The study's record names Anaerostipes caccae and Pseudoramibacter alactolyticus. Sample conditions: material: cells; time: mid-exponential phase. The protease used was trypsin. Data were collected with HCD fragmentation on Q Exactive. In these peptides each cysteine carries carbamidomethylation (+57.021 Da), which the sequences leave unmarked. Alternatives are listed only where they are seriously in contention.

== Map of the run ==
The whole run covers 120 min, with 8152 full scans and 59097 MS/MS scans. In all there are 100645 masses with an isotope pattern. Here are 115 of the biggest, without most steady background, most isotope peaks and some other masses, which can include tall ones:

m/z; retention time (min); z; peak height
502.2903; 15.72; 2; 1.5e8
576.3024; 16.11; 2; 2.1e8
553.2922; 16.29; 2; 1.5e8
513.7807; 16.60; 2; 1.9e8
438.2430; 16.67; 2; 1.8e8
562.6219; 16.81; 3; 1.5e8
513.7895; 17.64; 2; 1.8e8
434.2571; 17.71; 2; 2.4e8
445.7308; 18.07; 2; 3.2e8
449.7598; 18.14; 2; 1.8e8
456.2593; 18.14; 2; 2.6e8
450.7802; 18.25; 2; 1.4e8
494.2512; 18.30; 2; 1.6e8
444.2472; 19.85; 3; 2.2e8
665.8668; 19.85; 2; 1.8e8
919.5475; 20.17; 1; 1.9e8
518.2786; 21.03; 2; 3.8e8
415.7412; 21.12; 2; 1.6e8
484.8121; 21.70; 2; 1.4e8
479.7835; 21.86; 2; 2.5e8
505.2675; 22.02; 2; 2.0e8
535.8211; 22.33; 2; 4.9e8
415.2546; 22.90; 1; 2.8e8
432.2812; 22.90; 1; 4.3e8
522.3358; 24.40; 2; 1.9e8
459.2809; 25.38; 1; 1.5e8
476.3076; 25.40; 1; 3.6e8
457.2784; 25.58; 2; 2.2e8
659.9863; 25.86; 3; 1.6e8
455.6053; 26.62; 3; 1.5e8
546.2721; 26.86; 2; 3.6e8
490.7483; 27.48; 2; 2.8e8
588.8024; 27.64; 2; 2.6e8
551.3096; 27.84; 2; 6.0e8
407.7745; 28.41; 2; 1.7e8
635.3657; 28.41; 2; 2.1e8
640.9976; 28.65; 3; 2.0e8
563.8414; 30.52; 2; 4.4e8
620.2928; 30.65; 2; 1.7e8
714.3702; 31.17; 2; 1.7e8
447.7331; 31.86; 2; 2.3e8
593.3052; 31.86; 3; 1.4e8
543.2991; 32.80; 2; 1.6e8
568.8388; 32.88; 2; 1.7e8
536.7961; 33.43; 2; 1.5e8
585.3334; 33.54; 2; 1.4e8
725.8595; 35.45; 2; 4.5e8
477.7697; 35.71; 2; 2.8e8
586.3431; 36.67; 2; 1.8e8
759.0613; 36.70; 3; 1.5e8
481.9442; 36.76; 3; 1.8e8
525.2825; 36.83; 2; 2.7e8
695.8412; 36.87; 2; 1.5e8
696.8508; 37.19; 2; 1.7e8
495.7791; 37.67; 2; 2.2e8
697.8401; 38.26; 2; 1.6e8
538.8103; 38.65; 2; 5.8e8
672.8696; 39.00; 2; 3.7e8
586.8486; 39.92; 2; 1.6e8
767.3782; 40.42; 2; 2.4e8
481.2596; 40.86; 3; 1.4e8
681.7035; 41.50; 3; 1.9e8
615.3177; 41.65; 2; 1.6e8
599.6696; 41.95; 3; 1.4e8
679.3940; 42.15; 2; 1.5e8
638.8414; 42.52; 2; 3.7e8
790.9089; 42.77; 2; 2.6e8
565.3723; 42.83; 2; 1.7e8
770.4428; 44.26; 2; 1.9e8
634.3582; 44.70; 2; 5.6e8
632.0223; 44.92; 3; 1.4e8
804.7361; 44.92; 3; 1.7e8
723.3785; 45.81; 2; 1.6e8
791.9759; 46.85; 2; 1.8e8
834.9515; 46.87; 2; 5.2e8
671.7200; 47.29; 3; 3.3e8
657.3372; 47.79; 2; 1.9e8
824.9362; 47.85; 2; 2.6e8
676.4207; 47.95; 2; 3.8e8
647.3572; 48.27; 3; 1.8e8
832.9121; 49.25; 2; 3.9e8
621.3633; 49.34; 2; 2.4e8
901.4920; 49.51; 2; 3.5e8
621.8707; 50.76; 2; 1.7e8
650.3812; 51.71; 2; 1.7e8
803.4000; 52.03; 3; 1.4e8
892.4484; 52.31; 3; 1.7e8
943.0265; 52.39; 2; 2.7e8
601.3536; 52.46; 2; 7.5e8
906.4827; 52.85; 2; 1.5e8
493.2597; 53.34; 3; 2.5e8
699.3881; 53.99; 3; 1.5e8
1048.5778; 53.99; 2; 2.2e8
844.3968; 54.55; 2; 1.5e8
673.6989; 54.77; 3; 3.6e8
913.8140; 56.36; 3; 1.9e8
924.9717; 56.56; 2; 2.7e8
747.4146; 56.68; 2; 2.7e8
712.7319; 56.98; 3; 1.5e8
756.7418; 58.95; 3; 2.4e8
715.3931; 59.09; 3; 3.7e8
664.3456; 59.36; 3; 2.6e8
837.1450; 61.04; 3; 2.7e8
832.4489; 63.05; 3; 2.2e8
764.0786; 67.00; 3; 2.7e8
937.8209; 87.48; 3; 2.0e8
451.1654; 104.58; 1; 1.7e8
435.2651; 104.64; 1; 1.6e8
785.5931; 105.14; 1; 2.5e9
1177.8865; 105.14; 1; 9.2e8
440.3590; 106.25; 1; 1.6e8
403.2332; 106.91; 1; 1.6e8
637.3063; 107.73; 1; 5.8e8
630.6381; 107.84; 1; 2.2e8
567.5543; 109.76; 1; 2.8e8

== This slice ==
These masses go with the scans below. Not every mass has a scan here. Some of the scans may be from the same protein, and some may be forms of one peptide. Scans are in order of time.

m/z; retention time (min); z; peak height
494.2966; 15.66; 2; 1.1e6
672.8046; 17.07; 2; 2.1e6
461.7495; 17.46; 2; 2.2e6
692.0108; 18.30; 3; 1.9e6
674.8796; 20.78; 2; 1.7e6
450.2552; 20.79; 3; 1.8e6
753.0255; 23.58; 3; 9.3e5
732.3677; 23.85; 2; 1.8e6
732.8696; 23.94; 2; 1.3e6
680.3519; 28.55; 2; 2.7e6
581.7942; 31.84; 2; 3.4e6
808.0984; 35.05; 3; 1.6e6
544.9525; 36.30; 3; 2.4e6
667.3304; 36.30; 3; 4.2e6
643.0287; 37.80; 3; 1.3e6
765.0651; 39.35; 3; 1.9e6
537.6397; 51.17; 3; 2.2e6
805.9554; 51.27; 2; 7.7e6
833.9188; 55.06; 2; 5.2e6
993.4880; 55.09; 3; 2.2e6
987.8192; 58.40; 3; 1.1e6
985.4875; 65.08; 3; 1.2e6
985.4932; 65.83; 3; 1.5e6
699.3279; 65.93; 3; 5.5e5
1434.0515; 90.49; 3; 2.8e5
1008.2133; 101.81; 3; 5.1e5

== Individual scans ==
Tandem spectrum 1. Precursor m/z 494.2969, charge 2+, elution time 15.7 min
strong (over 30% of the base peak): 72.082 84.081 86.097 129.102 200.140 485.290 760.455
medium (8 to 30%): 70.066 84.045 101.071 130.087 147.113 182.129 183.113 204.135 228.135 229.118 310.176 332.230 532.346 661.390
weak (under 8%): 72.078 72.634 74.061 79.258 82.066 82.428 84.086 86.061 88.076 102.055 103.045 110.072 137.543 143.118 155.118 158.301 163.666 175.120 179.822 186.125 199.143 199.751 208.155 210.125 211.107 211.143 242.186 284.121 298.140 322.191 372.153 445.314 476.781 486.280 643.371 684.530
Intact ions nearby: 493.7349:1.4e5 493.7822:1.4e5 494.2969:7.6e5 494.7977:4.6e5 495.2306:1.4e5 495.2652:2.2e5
First choice: QVVESLKGK
Confidence: 99%
Fragment assignments:
  72.082 Imm-V
  84.045 Imm-E-H2O
  84.081 Imm-K-NH3
  86.097 Imm-L/I
  101.071 a1
  102.055 Imm-E
  129.102 y1-H2O
  130.087 y1-NH3
  147.113 y1
  186.125 y2-H2O
  199.143 VV internal
  200.140 a2
  204.135 y2
  210.125 b2-H2O
  211.107 b2-NH3
  228.135 b2
  229.118 VE internal
  242.186 LK internal
  310.176 b3-NH3
  322.191 y6-H2O++
  332.230 y3
  445.314 y4
  485.290 precursor-H2O++
  532.346 y5
  643.371 y6-H2O
  661.390 y6
  760.455 y7

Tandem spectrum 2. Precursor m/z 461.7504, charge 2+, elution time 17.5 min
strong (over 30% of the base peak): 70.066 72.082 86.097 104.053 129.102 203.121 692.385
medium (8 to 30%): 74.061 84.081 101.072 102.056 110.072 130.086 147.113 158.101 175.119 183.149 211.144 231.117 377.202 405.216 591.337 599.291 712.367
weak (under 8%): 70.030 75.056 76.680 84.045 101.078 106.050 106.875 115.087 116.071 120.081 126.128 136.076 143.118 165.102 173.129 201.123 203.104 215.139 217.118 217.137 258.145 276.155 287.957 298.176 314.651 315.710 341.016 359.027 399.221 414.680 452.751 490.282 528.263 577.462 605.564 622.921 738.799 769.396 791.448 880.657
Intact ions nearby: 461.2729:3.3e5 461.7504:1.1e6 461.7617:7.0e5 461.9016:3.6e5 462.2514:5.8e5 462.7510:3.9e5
First choice: MVTTITEK
Confidence: 99%
Fragment assignments:
  72.082 Imm-V
  74.061 Imm-T
  84.045 Imm-E-H2O
  84.081 Imm-K-NH3
  86.097 Imm-L/I
  102.056 Imm-E
  104.053 Imm-M
  129.102 y1-H2O
  130.086 y1-NH3
  147.113 y1
  173.129 VT-CO internal
  201.123 VT internal
  203.104 TT internal
  203.121 a2
  215.139 TI internal
  231.117 b2
  258.145 y2-H2O
  276.155 y2
  377.202 y3
  452.751 precursor-H2O++
  490.282 y4
  591.337 y5
  692.385 y6
  791.448 y7

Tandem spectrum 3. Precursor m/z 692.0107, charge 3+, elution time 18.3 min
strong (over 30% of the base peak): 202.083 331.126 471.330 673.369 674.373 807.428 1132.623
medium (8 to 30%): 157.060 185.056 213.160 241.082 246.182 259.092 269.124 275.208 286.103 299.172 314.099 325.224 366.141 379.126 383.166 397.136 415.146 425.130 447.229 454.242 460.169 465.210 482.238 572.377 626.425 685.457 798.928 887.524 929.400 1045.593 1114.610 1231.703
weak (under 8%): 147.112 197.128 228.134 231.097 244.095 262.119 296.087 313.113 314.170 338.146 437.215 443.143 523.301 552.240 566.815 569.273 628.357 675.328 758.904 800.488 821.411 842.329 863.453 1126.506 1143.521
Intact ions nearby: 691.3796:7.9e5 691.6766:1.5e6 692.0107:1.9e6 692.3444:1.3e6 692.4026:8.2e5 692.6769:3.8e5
First choice: SNEEPGNNVSGTSDLTPVKK with an M+1 precursor
Confidence: 99%
Fragment assignments:
  147.112 y1
  185.056 b2-NH3
  197.128 PV internal
  202.083 b2
  231.097 EE-CO internal
  241.082 EE-H2O internal
  244.095 NE internal
  259.092 EE internal
  269.124 PGN internal
  275.208 y2
  313.113 b3-H2O
  314.099 b3-NH3
  325.224 PVK internal
  331.126 b3
  383.166 PGNN internal
  443.143 b4-NH3
  460.169 b4
  471.330 y4
  482.238 PGNNV internal
  523.301 y10++
  566.815 y11++
  569.273 PGNNVS internal
  572.377 y5
  673.369 y13++
  685.457 y6
  758.904 y15++
  800.488 y7
  807.428 y16++
  842.329 b8
  887.524 y8
  1045.593 y10
  1114.610 y11-H2O
  1132.623 y11
  1231.703 y12

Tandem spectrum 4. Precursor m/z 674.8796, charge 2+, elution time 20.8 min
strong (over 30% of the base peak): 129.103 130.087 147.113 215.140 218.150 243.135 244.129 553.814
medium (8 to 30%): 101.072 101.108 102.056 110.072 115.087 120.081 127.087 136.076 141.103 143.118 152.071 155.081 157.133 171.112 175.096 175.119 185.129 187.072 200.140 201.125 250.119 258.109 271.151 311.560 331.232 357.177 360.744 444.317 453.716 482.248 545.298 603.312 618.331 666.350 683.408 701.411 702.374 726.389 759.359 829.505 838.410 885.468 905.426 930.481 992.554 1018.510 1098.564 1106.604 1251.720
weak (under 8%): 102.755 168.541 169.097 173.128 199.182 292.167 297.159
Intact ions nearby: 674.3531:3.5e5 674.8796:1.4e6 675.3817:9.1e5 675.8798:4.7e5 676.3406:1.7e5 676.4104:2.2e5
First choice: IENYKEQLLAK
Confidence: 99%
Fragment assignments:
  101.072 Imm-Q
  101.108 Imm-K
  102.056 Imm-E
  129.103 y1-H2O
  130.087 y1-NH3
  136.076 Imm-Y
  147.113 y1
  157.133 LA-CO internal
  185.129 LA internal
  200.140 y2-H2O
  201.125 y2-NH3
  215.140 a2
  218.150 y2
  243.135 b2
  258.109 EQ internal
  331.232 y3
  357.177 b3
  444.317 y4
  545.298 y9-NH3++
  553.814 y9++
  618.331 y10++
  666.350 precursor-NH3++
  683.408 y6-H2O
  701.411 y6
  759.359 b6-H2O
  829.505 y7
  905.426 b7
  992.554 y8
  1018.510 b8
  1106.604 y9

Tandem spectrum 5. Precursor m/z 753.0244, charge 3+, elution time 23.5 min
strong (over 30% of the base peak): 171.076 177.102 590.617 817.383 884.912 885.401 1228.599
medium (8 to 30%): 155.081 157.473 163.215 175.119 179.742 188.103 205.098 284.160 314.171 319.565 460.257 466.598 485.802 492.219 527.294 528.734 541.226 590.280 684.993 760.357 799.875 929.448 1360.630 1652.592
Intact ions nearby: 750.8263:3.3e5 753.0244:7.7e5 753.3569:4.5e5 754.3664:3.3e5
First choice: none found

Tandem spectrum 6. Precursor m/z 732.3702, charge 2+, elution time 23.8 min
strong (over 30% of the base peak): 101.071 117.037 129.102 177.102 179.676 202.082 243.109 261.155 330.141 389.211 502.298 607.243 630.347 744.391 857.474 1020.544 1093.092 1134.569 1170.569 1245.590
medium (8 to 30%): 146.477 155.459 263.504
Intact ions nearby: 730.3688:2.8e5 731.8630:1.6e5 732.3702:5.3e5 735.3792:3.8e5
First choice: NSQNYLNQLQNK
Confidence: 99%
Fragment assignments:
  101.071 Imm-Q
  129.102 y1-H2O
  202.082 b2
  243.109 QN internal
  261.155 y2
  330.141 b3
  389.211 y3
  502.298 y4
  607.243 b5
  630.347 y5
  744.391 y6
  857.474 y7
  1020.544 y8
  1134.569 y9

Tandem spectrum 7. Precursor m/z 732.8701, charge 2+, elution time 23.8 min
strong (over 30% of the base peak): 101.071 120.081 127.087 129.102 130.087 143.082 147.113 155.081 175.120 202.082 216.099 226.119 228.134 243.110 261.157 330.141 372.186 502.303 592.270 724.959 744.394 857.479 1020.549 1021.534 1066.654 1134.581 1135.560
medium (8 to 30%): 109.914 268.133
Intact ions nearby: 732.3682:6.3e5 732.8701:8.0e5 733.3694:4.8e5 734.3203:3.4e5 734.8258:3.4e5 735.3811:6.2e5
First choice: NSQNYLNQLQNK with an M+1 precursor
Confidence: 99%
Fragment assignments:
  101.071 Imm-Q
  129.102 y1-H2O
  130.087 y1-NH3
  147.113 y1
  202.082 b2
  261.157 y2
  330.141 b3
  372.186 y3-NH3
  502.303 y4
  744.394 y6
  857.479 y7
  1020.549 y8
  1134.581 y9

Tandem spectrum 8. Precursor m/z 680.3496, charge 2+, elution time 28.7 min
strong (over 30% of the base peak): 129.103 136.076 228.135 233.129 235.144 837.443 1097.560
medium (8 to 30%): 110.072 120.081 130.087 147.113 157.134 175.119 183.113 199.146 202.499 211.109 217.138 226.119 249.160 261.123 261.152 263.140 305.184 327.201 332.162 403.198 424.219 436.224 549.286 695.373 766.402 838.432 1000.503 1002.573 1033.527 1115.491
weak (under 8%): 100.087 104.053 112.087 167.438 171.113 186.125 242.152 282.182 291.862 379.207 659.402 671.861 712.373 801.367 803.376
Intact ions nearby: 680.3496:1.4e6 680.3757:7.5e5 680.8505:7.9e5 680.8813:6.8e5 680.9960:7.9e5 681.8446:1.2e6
First choice: VYPYAATGLYNK
Confidence: 99%
Fragment assignments:
  129.103 y1-H2O
  130.087 y1-NH3
  136.076 Imm-Y
  147.113 y1
  171.113 GL internal
  233.129 YP-CO internal
  235.144 a2
  261.123 YP internal
  261.152 y2
  263.140 b2
  332.162 PYA internal
  403.198 PYAA internal
  424.219 y3
  549.286 y10++
  695.373 y6
  766.402 y7
  837.443 y8
  1000.503 y9
  1097.560 y10

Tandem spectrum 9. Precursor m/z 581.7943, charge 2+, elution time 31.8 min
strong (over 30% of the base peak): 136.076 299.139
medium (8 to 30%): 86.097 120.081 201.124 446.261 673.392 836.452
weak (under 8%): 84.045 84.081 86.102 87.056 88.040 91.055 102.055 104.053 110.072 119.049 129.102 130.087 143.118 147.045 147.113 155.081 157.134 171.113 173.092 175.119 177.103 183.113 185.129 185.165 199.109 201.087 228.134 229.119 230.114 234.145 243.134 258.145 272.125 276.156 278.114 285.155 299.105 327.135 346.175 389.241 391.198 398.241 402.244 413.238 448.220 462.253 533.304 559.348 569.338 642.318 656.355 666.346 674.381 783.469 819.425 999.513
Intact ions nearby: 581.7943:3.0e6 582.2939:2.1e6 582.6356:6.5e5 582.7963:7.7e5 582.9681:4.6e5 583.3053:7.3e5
First choice: YYYNLGLEK
Confidence: 99%
Fragment assignments:
  84.045 Imm-E-H2O
  84.081 Imm-K-NH3
  86.097 Imm-L/I
  87.056 Imm-N
  102.055 Imm-E
  129.102 y1-H2O
  130.087 y1-NH3
  136.076 Imm-Y
  143.118 LG-CO internal
  147.113 y1
  171.113 LG internal
  228.134 NL internal
  243.134 LE internal
  258.145 y2-H2O
  276.156 y2
  278.114 YN internal
  285.155 NLG internal
  299.139 a2
  327.135 b2
  389.241 y3
  391.198 YNL internal
  398.241 NLGL internal
  413.238 LGLE internal
  446.261 y4
  448.220 YNLG internal
  559.348 y5
  656.355 y6-NH3
  673.392 y6
  819.425 y7-NH3
  836.452 y7
  999.513 y8

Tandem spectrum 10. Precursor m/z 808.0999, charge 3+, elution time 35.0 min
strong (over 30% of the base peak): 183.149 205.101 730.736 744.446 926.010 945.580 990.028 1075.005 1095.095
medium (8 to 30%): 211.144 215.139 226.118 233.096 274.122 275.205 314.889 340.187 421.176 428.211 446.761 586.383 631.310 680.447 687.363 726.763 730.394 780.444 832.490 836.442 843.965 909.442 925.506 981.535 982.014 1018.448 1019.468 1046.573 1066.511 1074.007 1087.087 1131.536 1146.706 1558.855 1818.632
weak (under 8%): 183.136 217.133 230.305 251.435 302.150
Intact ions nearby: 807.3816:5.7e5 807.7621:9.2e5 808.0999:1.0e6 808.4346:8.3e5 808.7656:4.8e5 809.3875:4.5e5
First choice: TMPIEYQSNADLIINKDTVKK with an M+1 precursor
Confidence: 99%
Fragment assignments:
  205.101 a2
  233.096 b2
  275.205 y2
  302.150 a3
  340.187 PIE internal
  586.383 y10++
  631.310 PIEYQ internal
  730.394 y19+++
  832.490 y7
  843.965 y15++
  925.506 y16++
  926.010 y16++ 13C
  945.580 y8
  990.028 y17++
  1046.573 y18++
  1095.095 y19++
  1558.855 y14

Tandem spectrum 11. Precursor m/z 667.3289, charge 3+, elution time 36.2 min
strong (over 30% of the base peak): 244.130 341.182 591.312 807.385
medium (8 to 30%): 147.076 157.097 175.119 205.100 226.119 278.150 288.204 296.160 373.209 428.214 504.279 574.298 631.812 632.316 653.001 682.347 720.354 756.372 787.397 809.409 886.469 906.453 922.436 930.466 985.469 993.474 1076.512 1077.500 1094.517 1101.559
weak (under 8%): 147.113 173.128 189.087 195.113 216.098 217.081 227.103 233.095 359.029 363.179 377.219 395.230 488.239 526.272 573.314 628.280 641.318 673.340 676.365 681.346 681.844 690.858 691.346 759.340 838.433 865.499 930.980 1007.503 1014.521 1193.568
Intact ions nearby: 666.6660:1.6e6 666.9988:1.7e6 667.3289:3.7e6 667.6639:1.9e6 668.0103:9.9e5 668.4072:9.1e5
First choice: KLGFETMDATVSESSEIR
Confidence: 99%
Fragment assignments:
  175.119 y1
  189.087 SE-CO internal
  205.100 TM-CO internal
  217.081 SE internal
  233.095 TM internal
  244.130 y4-NH3++
  288.204 y2
  296.160 y5++
  488.239 b9-H2O++
  504.279 y4
  591.312 y5
  631.812 b12-H2O++
  632.316 b12-H2O++ 13C
  676.365 b6
  720.354 y6
  807.385 y7
  906.453 y8
  922.436 b8
  993.474 b9
  1007.503 y9
  1076.512 b10-H2O
  1077.500 b10-NH3
  1094.517 b10

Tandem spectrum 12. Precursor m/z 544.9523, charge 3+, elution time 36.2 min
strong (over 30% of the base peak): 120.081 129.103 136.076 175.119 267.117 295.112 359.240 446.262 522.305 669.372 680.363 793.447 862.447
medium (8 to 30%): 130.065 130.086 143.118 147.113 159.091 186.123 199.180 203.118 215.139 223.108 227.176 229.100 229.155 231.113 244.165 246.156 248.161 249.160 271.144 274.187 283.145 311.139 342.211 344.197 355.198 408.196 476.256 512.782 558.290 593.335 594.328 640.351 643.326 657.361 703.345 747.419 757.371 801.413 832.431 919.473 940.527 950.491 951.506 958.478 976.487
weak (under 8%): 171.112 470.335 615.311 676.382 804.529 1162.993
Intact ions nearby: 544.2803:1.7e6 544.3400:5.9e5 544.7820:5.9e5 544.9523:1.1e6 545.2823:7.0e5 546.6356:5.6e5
First choice: VKDTNVGSYFYLAR
Confidence: 99%
Fragment assignments:
  120.081 Imm-F
  136.076 Imm-Y
  175.119 y1
  246.156 y2
  283.145 YF-CO internal
  311.139 YF internal
  342.211 y3-NH3
  359.240 y3
  522.305 y4
  558.290 b5
  657.361 b6
  669.372 y5
  703.345 y12++
  801.413 b8
  832.431 y6
  919.473 y7
  958.478 y8-H2O
  976.487 y8

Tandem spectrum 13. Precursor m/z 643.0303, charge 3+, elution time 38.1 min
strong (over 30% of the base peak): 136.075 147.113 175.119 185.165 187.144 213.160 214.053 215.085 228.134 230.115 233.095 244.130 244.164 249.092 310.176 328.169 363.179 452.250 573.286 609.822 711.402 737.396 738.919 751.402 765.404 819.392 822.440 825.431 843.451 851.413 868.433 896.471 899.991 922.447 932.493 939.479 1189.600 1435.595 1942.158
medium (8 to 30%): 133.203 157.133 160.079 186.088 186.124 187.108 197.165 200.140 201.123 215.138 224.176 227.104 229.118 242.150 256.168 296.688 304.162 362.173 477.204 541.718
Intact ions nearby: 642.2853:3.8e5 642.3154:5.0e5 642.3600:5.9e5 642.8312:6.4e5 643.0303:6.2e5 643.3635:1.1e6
First choice: KIGVVQLTEHAALDAAYK
Confidence: 99%
Fragment assignments:
  136.075 Imm-Y
  147.113 y1
  224.176 b2-H2O
  256.168 GVV internal
  310.176 y2
  452.250 y4
  751.402 y7
  765.404 y14++
  822.440 y8
  843.451 y16++
  899.991 y17++
  1189.600 y11

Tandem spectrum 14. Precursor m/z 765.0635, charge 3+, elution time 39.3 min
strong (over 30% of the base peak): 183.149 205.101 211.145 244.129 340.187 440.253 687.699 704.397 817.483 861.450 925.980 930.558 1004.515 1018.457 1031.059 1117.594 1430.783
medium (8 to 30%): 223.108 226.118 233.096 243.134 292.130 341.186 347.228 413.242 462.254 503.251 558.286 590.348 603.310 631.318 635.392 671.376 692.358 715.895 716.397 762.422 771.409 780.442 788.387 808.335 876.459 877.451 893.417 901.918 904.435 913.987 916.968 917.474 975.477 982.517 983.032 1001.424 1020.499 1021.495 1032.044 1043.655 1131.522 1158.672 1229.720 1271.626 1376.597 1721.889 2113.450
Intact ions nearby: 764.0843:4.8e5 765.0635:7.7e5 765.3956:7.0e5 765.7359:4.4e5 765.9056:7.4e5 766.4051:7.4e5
First choice: TMPIEYQSNADLIINKDTVK
Confidence: 99%
Fragment assignments:
  205.101 a2
  233.096 b2
  340.187 PIE internal
  347.228 y3
  462.254 y4
  503.251 PIEY internal
  590.348 y5
  687.699 y18+++
  704.397 y6
  715.895 y13++
  716.397 y13++ 13C
  771.409 y14-NH3++
  817.483 y7
  861.450 y15++
  916.968 y16-H2O++
  917.474 y16-NH3++
  925.980 y16++
  930.558 y8
  982.517 y17++
  1031.059 y18++
  1043.655 y9
  1158.672 y10
  1229.720 y11
  1430.783 y13
  1721.889 y15
Likely co-fragmented peptide: LGLELGANYAVNPAK, 2+, precursor 765.43. Ions: b4 413.242, y8 876.459, y10 1004.515, y11 1117.594

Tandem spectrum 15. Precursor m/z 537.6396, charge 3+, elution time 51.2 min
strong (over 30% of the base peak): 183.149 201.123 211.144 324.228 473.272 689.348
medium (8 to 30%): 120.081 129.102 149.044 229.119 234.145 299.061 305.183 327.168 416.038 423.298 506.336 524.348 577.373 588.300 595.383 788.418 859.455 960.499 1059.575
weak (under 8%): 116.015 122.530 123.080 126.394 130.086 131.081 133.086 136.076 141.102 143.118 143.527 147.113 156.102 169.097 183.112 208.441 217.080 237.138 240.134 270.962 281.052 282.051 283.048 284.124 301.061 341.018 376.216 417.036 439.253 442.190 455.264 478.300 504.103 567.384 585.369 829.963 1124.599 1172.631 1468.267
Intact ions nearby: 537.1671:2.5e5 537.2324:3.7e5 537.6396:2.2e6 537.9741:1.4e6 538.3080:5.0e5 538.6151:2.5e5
First choice: DIPILVTAVTDPAASK
Confidence: 99%
Fragment assignments:
  129.102 y1-H2O
  130.086 y1-NH3
  141.102 PA-CO internal
  147.113 y1
  169.097 PA internal
  183.149 IP-CO internal
  201.123 a2
  211.144 IP internal
  217.080 TD internal
  229.119 b2
  234.145 y2
  237.138 y5++
  240.134 PAA internal
  284.124 DPA internal
  305.183 y3
  324.228 IPI internal
  327.168 PAAS internal
  376.216 y4
  423.298 PILV internal
  439.253 b4
  455.264 y5-H2O
  473.272 y5
  524.348 PILVT internal
  588.300 y6
  595.383 PILVTA internal
  689.348 y7
  788.418 y8
  859.455 y9
  960.499 y10
  1059.575 y11

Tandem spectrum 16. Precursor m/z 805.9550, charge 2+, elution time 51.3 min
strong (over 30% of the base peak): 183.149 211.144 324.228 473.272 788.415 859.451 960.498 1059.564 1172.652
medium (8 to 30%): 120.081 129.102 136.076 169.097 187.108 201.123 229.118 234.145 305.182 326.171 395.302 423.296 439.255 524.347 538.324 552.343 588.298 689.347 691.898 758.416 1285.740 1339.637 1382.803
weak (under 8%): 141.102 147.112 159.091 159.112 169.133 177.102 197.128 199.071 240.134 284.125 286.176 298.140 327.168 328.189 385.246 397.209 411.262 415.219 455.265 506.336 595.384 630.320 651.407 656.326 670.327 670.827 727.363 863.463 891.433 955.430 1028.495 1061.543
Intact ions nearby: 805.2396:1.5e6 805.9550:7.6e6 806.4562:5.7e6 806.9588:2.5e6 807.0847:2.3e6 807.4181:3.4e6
The same neutral mass as scan 15, in a different charge state and at about the same time. Recurring here: scan 15's y3, y5, y6, y7, y8, y9, y10 and y11.
First choice: DIPILVTAVTDPAASK
Confidence: 99%
Fragment assignments:
  129.102 y1-H2O
  141.102 PA-CO internal
  147.112 y1
  169.097 PA internal
  183.149 IP-CO internal
  201.123 a2
  211.144 IP internal
  229.118 b2
  234.145 y2
  240.134 PAA internal
  284.125 DPA internal
  305.182 y3
  324.228 IPI internal
  326.171 b3
  327.168 PAAS internal
  385.246 LVTA internal
  411.262 a4
  423.296 PILV internal
  439.255 b4
  455.265 y5-H2O
  473.272 y5
  524.347 a5
  552.343 b5
  588.298 y6
  595.384 PILVTA internal
  651.407 b6
  689.347 y7
  691.898 y14++
  788.415 y8
  859.451 y9
  960.498 y10
  1059.564 y11
  1172.652 y12
  1285.740 y13

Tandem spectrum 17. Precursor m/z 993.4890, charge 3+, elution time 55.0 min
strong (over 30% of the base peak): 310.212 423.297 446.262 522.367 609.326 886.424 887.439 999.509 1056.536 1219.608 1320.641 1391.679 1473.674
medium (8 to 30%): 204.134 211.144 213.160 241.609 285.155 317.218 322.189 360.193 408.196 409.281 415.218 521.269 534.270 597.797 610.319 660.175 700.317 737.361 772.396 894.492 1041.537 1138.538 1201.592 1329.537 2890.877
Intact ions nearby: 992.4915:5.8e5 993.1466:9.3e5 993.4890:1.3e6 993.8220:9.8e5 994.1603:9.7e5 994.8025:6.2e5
First choice: IPVIVGEEGM(ox)CTGGGLATYGINYYELGK with an M+1 precursor
Confidence: 99%
Fragment assignments:
  204.134 y2
  211.144 b2
  213.160 VI internal
  285.155 GIN internal
  310.212 b3
  317.218 y3
  409.281 PVIV internal
  423.297 b4
  446.262 y4
  522.367 b5
  609.326 y5
  772.396 y6
  886.424 y7
  894.492 b9
  999.509 y8
  1041.537 b10
  1056.536 y9
  1201.592 y10-H2O
  1219.608 y10
  1320.641 y11
  1391.679 y12
  1473.674 b15

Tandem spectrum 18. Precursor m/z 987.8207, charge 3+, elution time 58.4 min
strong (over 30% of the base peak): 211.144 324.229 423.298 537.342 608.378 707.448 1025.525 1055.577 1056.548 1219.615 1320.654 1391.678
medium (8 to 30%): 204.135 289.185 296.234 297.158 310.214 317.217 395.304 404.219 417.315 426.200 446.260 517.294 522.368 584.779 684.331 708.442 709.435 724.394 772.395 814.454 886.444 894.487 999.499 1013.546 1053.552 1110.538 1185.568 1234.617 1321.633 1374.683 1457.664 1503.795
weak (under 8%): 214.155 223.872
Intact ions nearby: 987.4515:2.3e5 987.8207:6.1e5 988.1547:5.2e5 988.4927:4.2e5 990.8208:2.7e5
First choice: IPVIVGEEGMCTGGGLATYGINYYELGK
Confidence: 99%
Fragment assignments:
  204.135 y2
  211.144 b2
  310.214 b3
  317.217 y3
  395.304 a4
  423.298 b4
  446.260 y4
  522.368 b5
  708.442 b7
  772.395 y6
  886.444 y7
  894.487 b9
  999.499 y8
  1025.525 b10
  1056.548 y9
  1185.568 b11
  1219.615 y10
  1320.654 y11
  1374.683 y12-NH3
  1391.678 y12
  1457.664 b15

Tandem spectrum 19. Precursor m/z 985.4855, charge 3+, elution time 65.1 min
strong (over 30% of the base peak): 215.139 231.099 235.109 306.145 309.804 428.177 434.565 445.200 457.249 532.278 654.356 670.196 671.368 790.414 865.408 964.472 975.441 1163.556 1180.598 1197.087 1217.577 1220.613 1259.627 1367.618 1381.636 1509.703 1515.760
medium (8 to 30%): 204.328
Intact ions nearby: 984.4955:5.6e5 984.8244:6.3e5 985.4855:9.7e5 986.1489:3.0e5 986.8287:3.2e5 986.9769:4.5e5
First choice: GKADAIYAPTDNLIAAGMNTVSM(ox)VANEAK with an M+2 precursor
Confidence: 65%
Next best: GKADAIYAPTDN(deam)LIAAGMNTVSM(ox)VANEAK with an M+1 precursor, probability 25%
A deamidated peptide is hard to tell from a heavier isotope of the unmodified one.
Fragment assignments, taking the likeliest candidate:
  428.177 PTDN internal
  532.278 y5
  790.414 b8
  865.408 y8
  964.472 y9
  1217.577 b12
  1367.618 y13
  1509.703 y15

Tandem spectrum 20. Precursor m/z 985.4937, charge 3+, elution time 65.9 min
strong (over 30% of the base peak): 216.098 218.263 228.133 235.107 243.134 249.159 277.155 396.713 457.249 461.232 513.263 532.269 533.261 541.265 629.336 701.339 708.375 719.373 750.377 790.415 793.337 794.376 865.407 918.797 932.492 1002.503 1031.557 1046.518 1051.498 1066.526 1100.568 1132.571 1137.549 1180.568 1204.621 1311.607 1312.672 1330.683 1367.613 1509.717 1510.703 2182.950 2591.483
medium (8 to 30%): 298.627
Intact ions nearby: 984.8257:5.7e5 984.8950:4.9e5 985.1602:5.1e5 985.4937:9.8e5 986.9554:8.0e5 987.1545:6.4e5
First choice: GKADAIYAPTDNLIAAGMNTVSM(ox)VANEAK with an M+2 precursor
Confidence: 90%
Fragment assignments:
  461.232 y4
  532.269 y5
  533.261 y10++
  541.265 PTDNL internal
  719.373 b7
  790.415 b8
  865.407 y8
  1312.672 b13-H2O
  1330.683 b13
  1367.613 y13
  1509.717 y15

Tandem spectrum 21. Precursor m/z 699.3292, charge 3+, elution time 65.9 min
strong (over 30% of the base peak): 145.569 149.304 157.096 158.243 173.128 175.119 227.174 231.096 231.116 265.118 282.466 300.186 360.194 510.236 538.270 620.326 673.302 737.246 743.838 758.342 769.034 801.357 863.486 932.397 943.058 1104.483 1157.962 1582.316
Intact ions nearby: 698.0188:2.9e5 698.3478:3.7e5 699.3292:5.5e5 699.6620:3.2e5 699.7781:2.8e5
First choice: TEGIYDSLLTAMQYYGDR
Confidence: 90%
Fragment assignments:
  175.119 y1
  231.096 b2
  510.236 y4
  673.302 y5
  758.342 y13-NH3++
  801.357 y6
  932.397 y7
  1104.483 y9

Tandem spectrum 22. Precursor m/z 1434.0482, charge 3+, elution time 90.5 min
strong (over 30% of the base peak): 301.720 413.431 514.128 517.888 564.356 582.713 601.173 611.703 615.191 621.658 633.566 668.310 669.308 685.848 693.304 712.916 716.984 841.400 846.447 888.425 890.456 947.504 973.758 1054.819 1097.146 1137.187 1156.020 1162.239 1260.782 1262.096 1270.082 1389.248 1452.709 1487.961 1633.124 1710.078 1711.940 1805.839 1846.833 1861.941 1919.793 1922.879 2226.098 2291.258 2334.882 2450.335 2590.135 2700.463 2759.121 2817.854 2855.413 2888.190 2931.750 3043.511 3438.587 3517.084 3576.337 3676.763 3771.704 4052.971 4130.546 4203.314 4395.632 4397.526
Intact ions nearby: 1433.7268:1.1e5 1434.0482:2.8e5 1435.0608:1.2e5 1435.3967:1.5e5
First choice: no reliable match

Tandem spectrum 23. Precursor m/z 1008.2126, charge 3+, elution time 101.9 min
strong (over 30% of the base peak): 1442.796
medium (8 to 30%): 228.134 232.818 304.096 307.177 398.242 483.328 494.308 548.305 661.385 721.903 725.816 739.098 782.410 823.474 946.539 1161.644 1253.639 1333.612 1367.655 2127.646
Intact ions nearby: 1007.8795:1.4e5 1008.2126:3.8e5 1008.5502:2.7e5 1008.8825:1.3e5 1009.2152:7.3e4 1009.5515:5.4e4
First choice: NLLGLVYYQMGDIVPALSQWVISSNLK with an M+1 precursor
Confidence: 90%
Fragment assignments:
  228.134 b2
  304.096 MGD internal
  398.242 b4
  548.305 y5
  661.385 y6
  721.903 y13++
  946.539 y8
  1161.644 y10
  1367.655 b12
  1442.796 y13

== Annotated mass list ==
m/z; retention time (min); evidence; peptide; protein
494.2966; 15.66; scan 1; QVVESLKGK; ABC transporter substrate binding protein (B0M9S1)
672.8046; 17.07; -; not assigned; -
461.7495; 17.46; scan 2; MVTTITEK; ABC transporter substrate binding protein (B0M9S1)
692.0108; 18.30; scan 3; SNEEPGNNVSGTSDLTPVKK with an M+1 precursor; ABC transporter substrate binding protein (B0M9S1)
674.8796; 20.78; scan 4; IENYKEQLLAK; Tetratricopeptide repeat protein (B0M9F6)
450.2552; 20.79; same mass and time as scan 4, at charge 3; IENYKEQLLAK; Tetratricopeptide repeat protein (B0M9F6)
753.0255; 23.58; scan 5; not assigned; -
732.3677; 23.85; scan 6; NSQNYLNQLQNK; Tetratricopeptide repeat protein (B0M9F6)
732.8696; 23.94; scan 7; NSQNYLNQLQNK with an M+1 precursor; Tetratricopeptide repeat protein (B0M9F6)
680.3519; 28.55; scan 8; VYPYAATGLYNK; Tetratricopeptide repeat protein (B0M9F6)
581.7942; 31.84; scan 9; YYYNLGLEK; Tetratricopeptide repeat protein (B0M9F6)
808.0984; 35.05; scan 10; TMPIEYQSNADLIINKDTVKK with an M+1 precursor; ABC transporter substrate binding protein (B0M9S1)
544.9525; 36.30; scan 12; VKDTNVGSYFYLAR; Tetratricopeptide repeat protein (B0M9F6)
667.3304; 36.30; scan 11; KLGFETMDATVSESSEIR; ABC transporter substrate binding protein (B0M9S1)
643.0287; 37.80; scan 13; KIGVVQLTEHAALDAAYK; ABC transporter substrate binding protein (B0M9S1)
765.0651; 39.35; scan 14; TMPIEYQSNADLIINKDTVK; ABC transporter substrate binding protein (B0M9S1)
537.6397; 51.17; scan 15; DIPILVTAVTDPAASK; ABC transporter substrate binding protein (B0M9S1)
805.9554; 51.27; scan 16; DIPILVTAVTDPAASK; ABC transporter substrate binding protein (B0M9S1)
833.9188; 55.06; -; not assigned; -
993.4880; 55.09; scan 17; IPVIVGEEGM(ox)CTGGGLATYGINYYELGK with an M+1 precursor; ABC transporter substrate binding protein (B0M9S1)
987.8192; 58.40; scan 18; IPVIVGEEGMCTGGGLATYGINYYELGK; ABC transporter substrate binding protein (B0M9S1)
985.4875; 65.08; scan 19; GKADAIYAPTDNLIAAGMNTVSM(ox)VANEAK with an M+2 precursor (uncertain); ABC transporter substrate binding protein (B0M9S1)
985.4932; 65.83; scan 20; GKADAIYAPTDNLIAAGMNTVSM(ox)VANEAK with an M+2 precursor; ABC transporter substrate binding protein (B0M9S1)
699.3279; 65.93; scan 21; TEGIYDSLLTAMQYYGDR; Tetratricopeptide repeat protein (B0M9F6)
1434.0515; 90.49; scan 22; not assigned; -
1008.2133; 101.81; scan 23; NLLGLVYYQMGDIVPALSQWVISSNLK with an M+1 precursor; Tetratricopeptide repeat protein (B0M9F6)

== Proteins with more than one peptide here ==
- Scans 1, 2, 3, 10, 11, 13, 14, 15, 16, 17, 18, 19 and 20: 10 peptides of ABC transporter substrate binding protein (ANACAC_00294, B0M9S1, Anaerostipes caccae). These scans cover residues 38-55, 118-133, 137-156, 195-276, 294-314 and 329-336 of its 338 residues.
- Scans 4, 6, 7, 8, 9, 12, 21 and 23: 7 peptides of Tetratricopeptide repeat protein (ANACAC_00119, B0M9F6, Anaerostipes caccae). These scans cover residues 13-21, 49-75, 256-266, 300-317, 350-361, 384-397 and 427-438 of its 443 residues.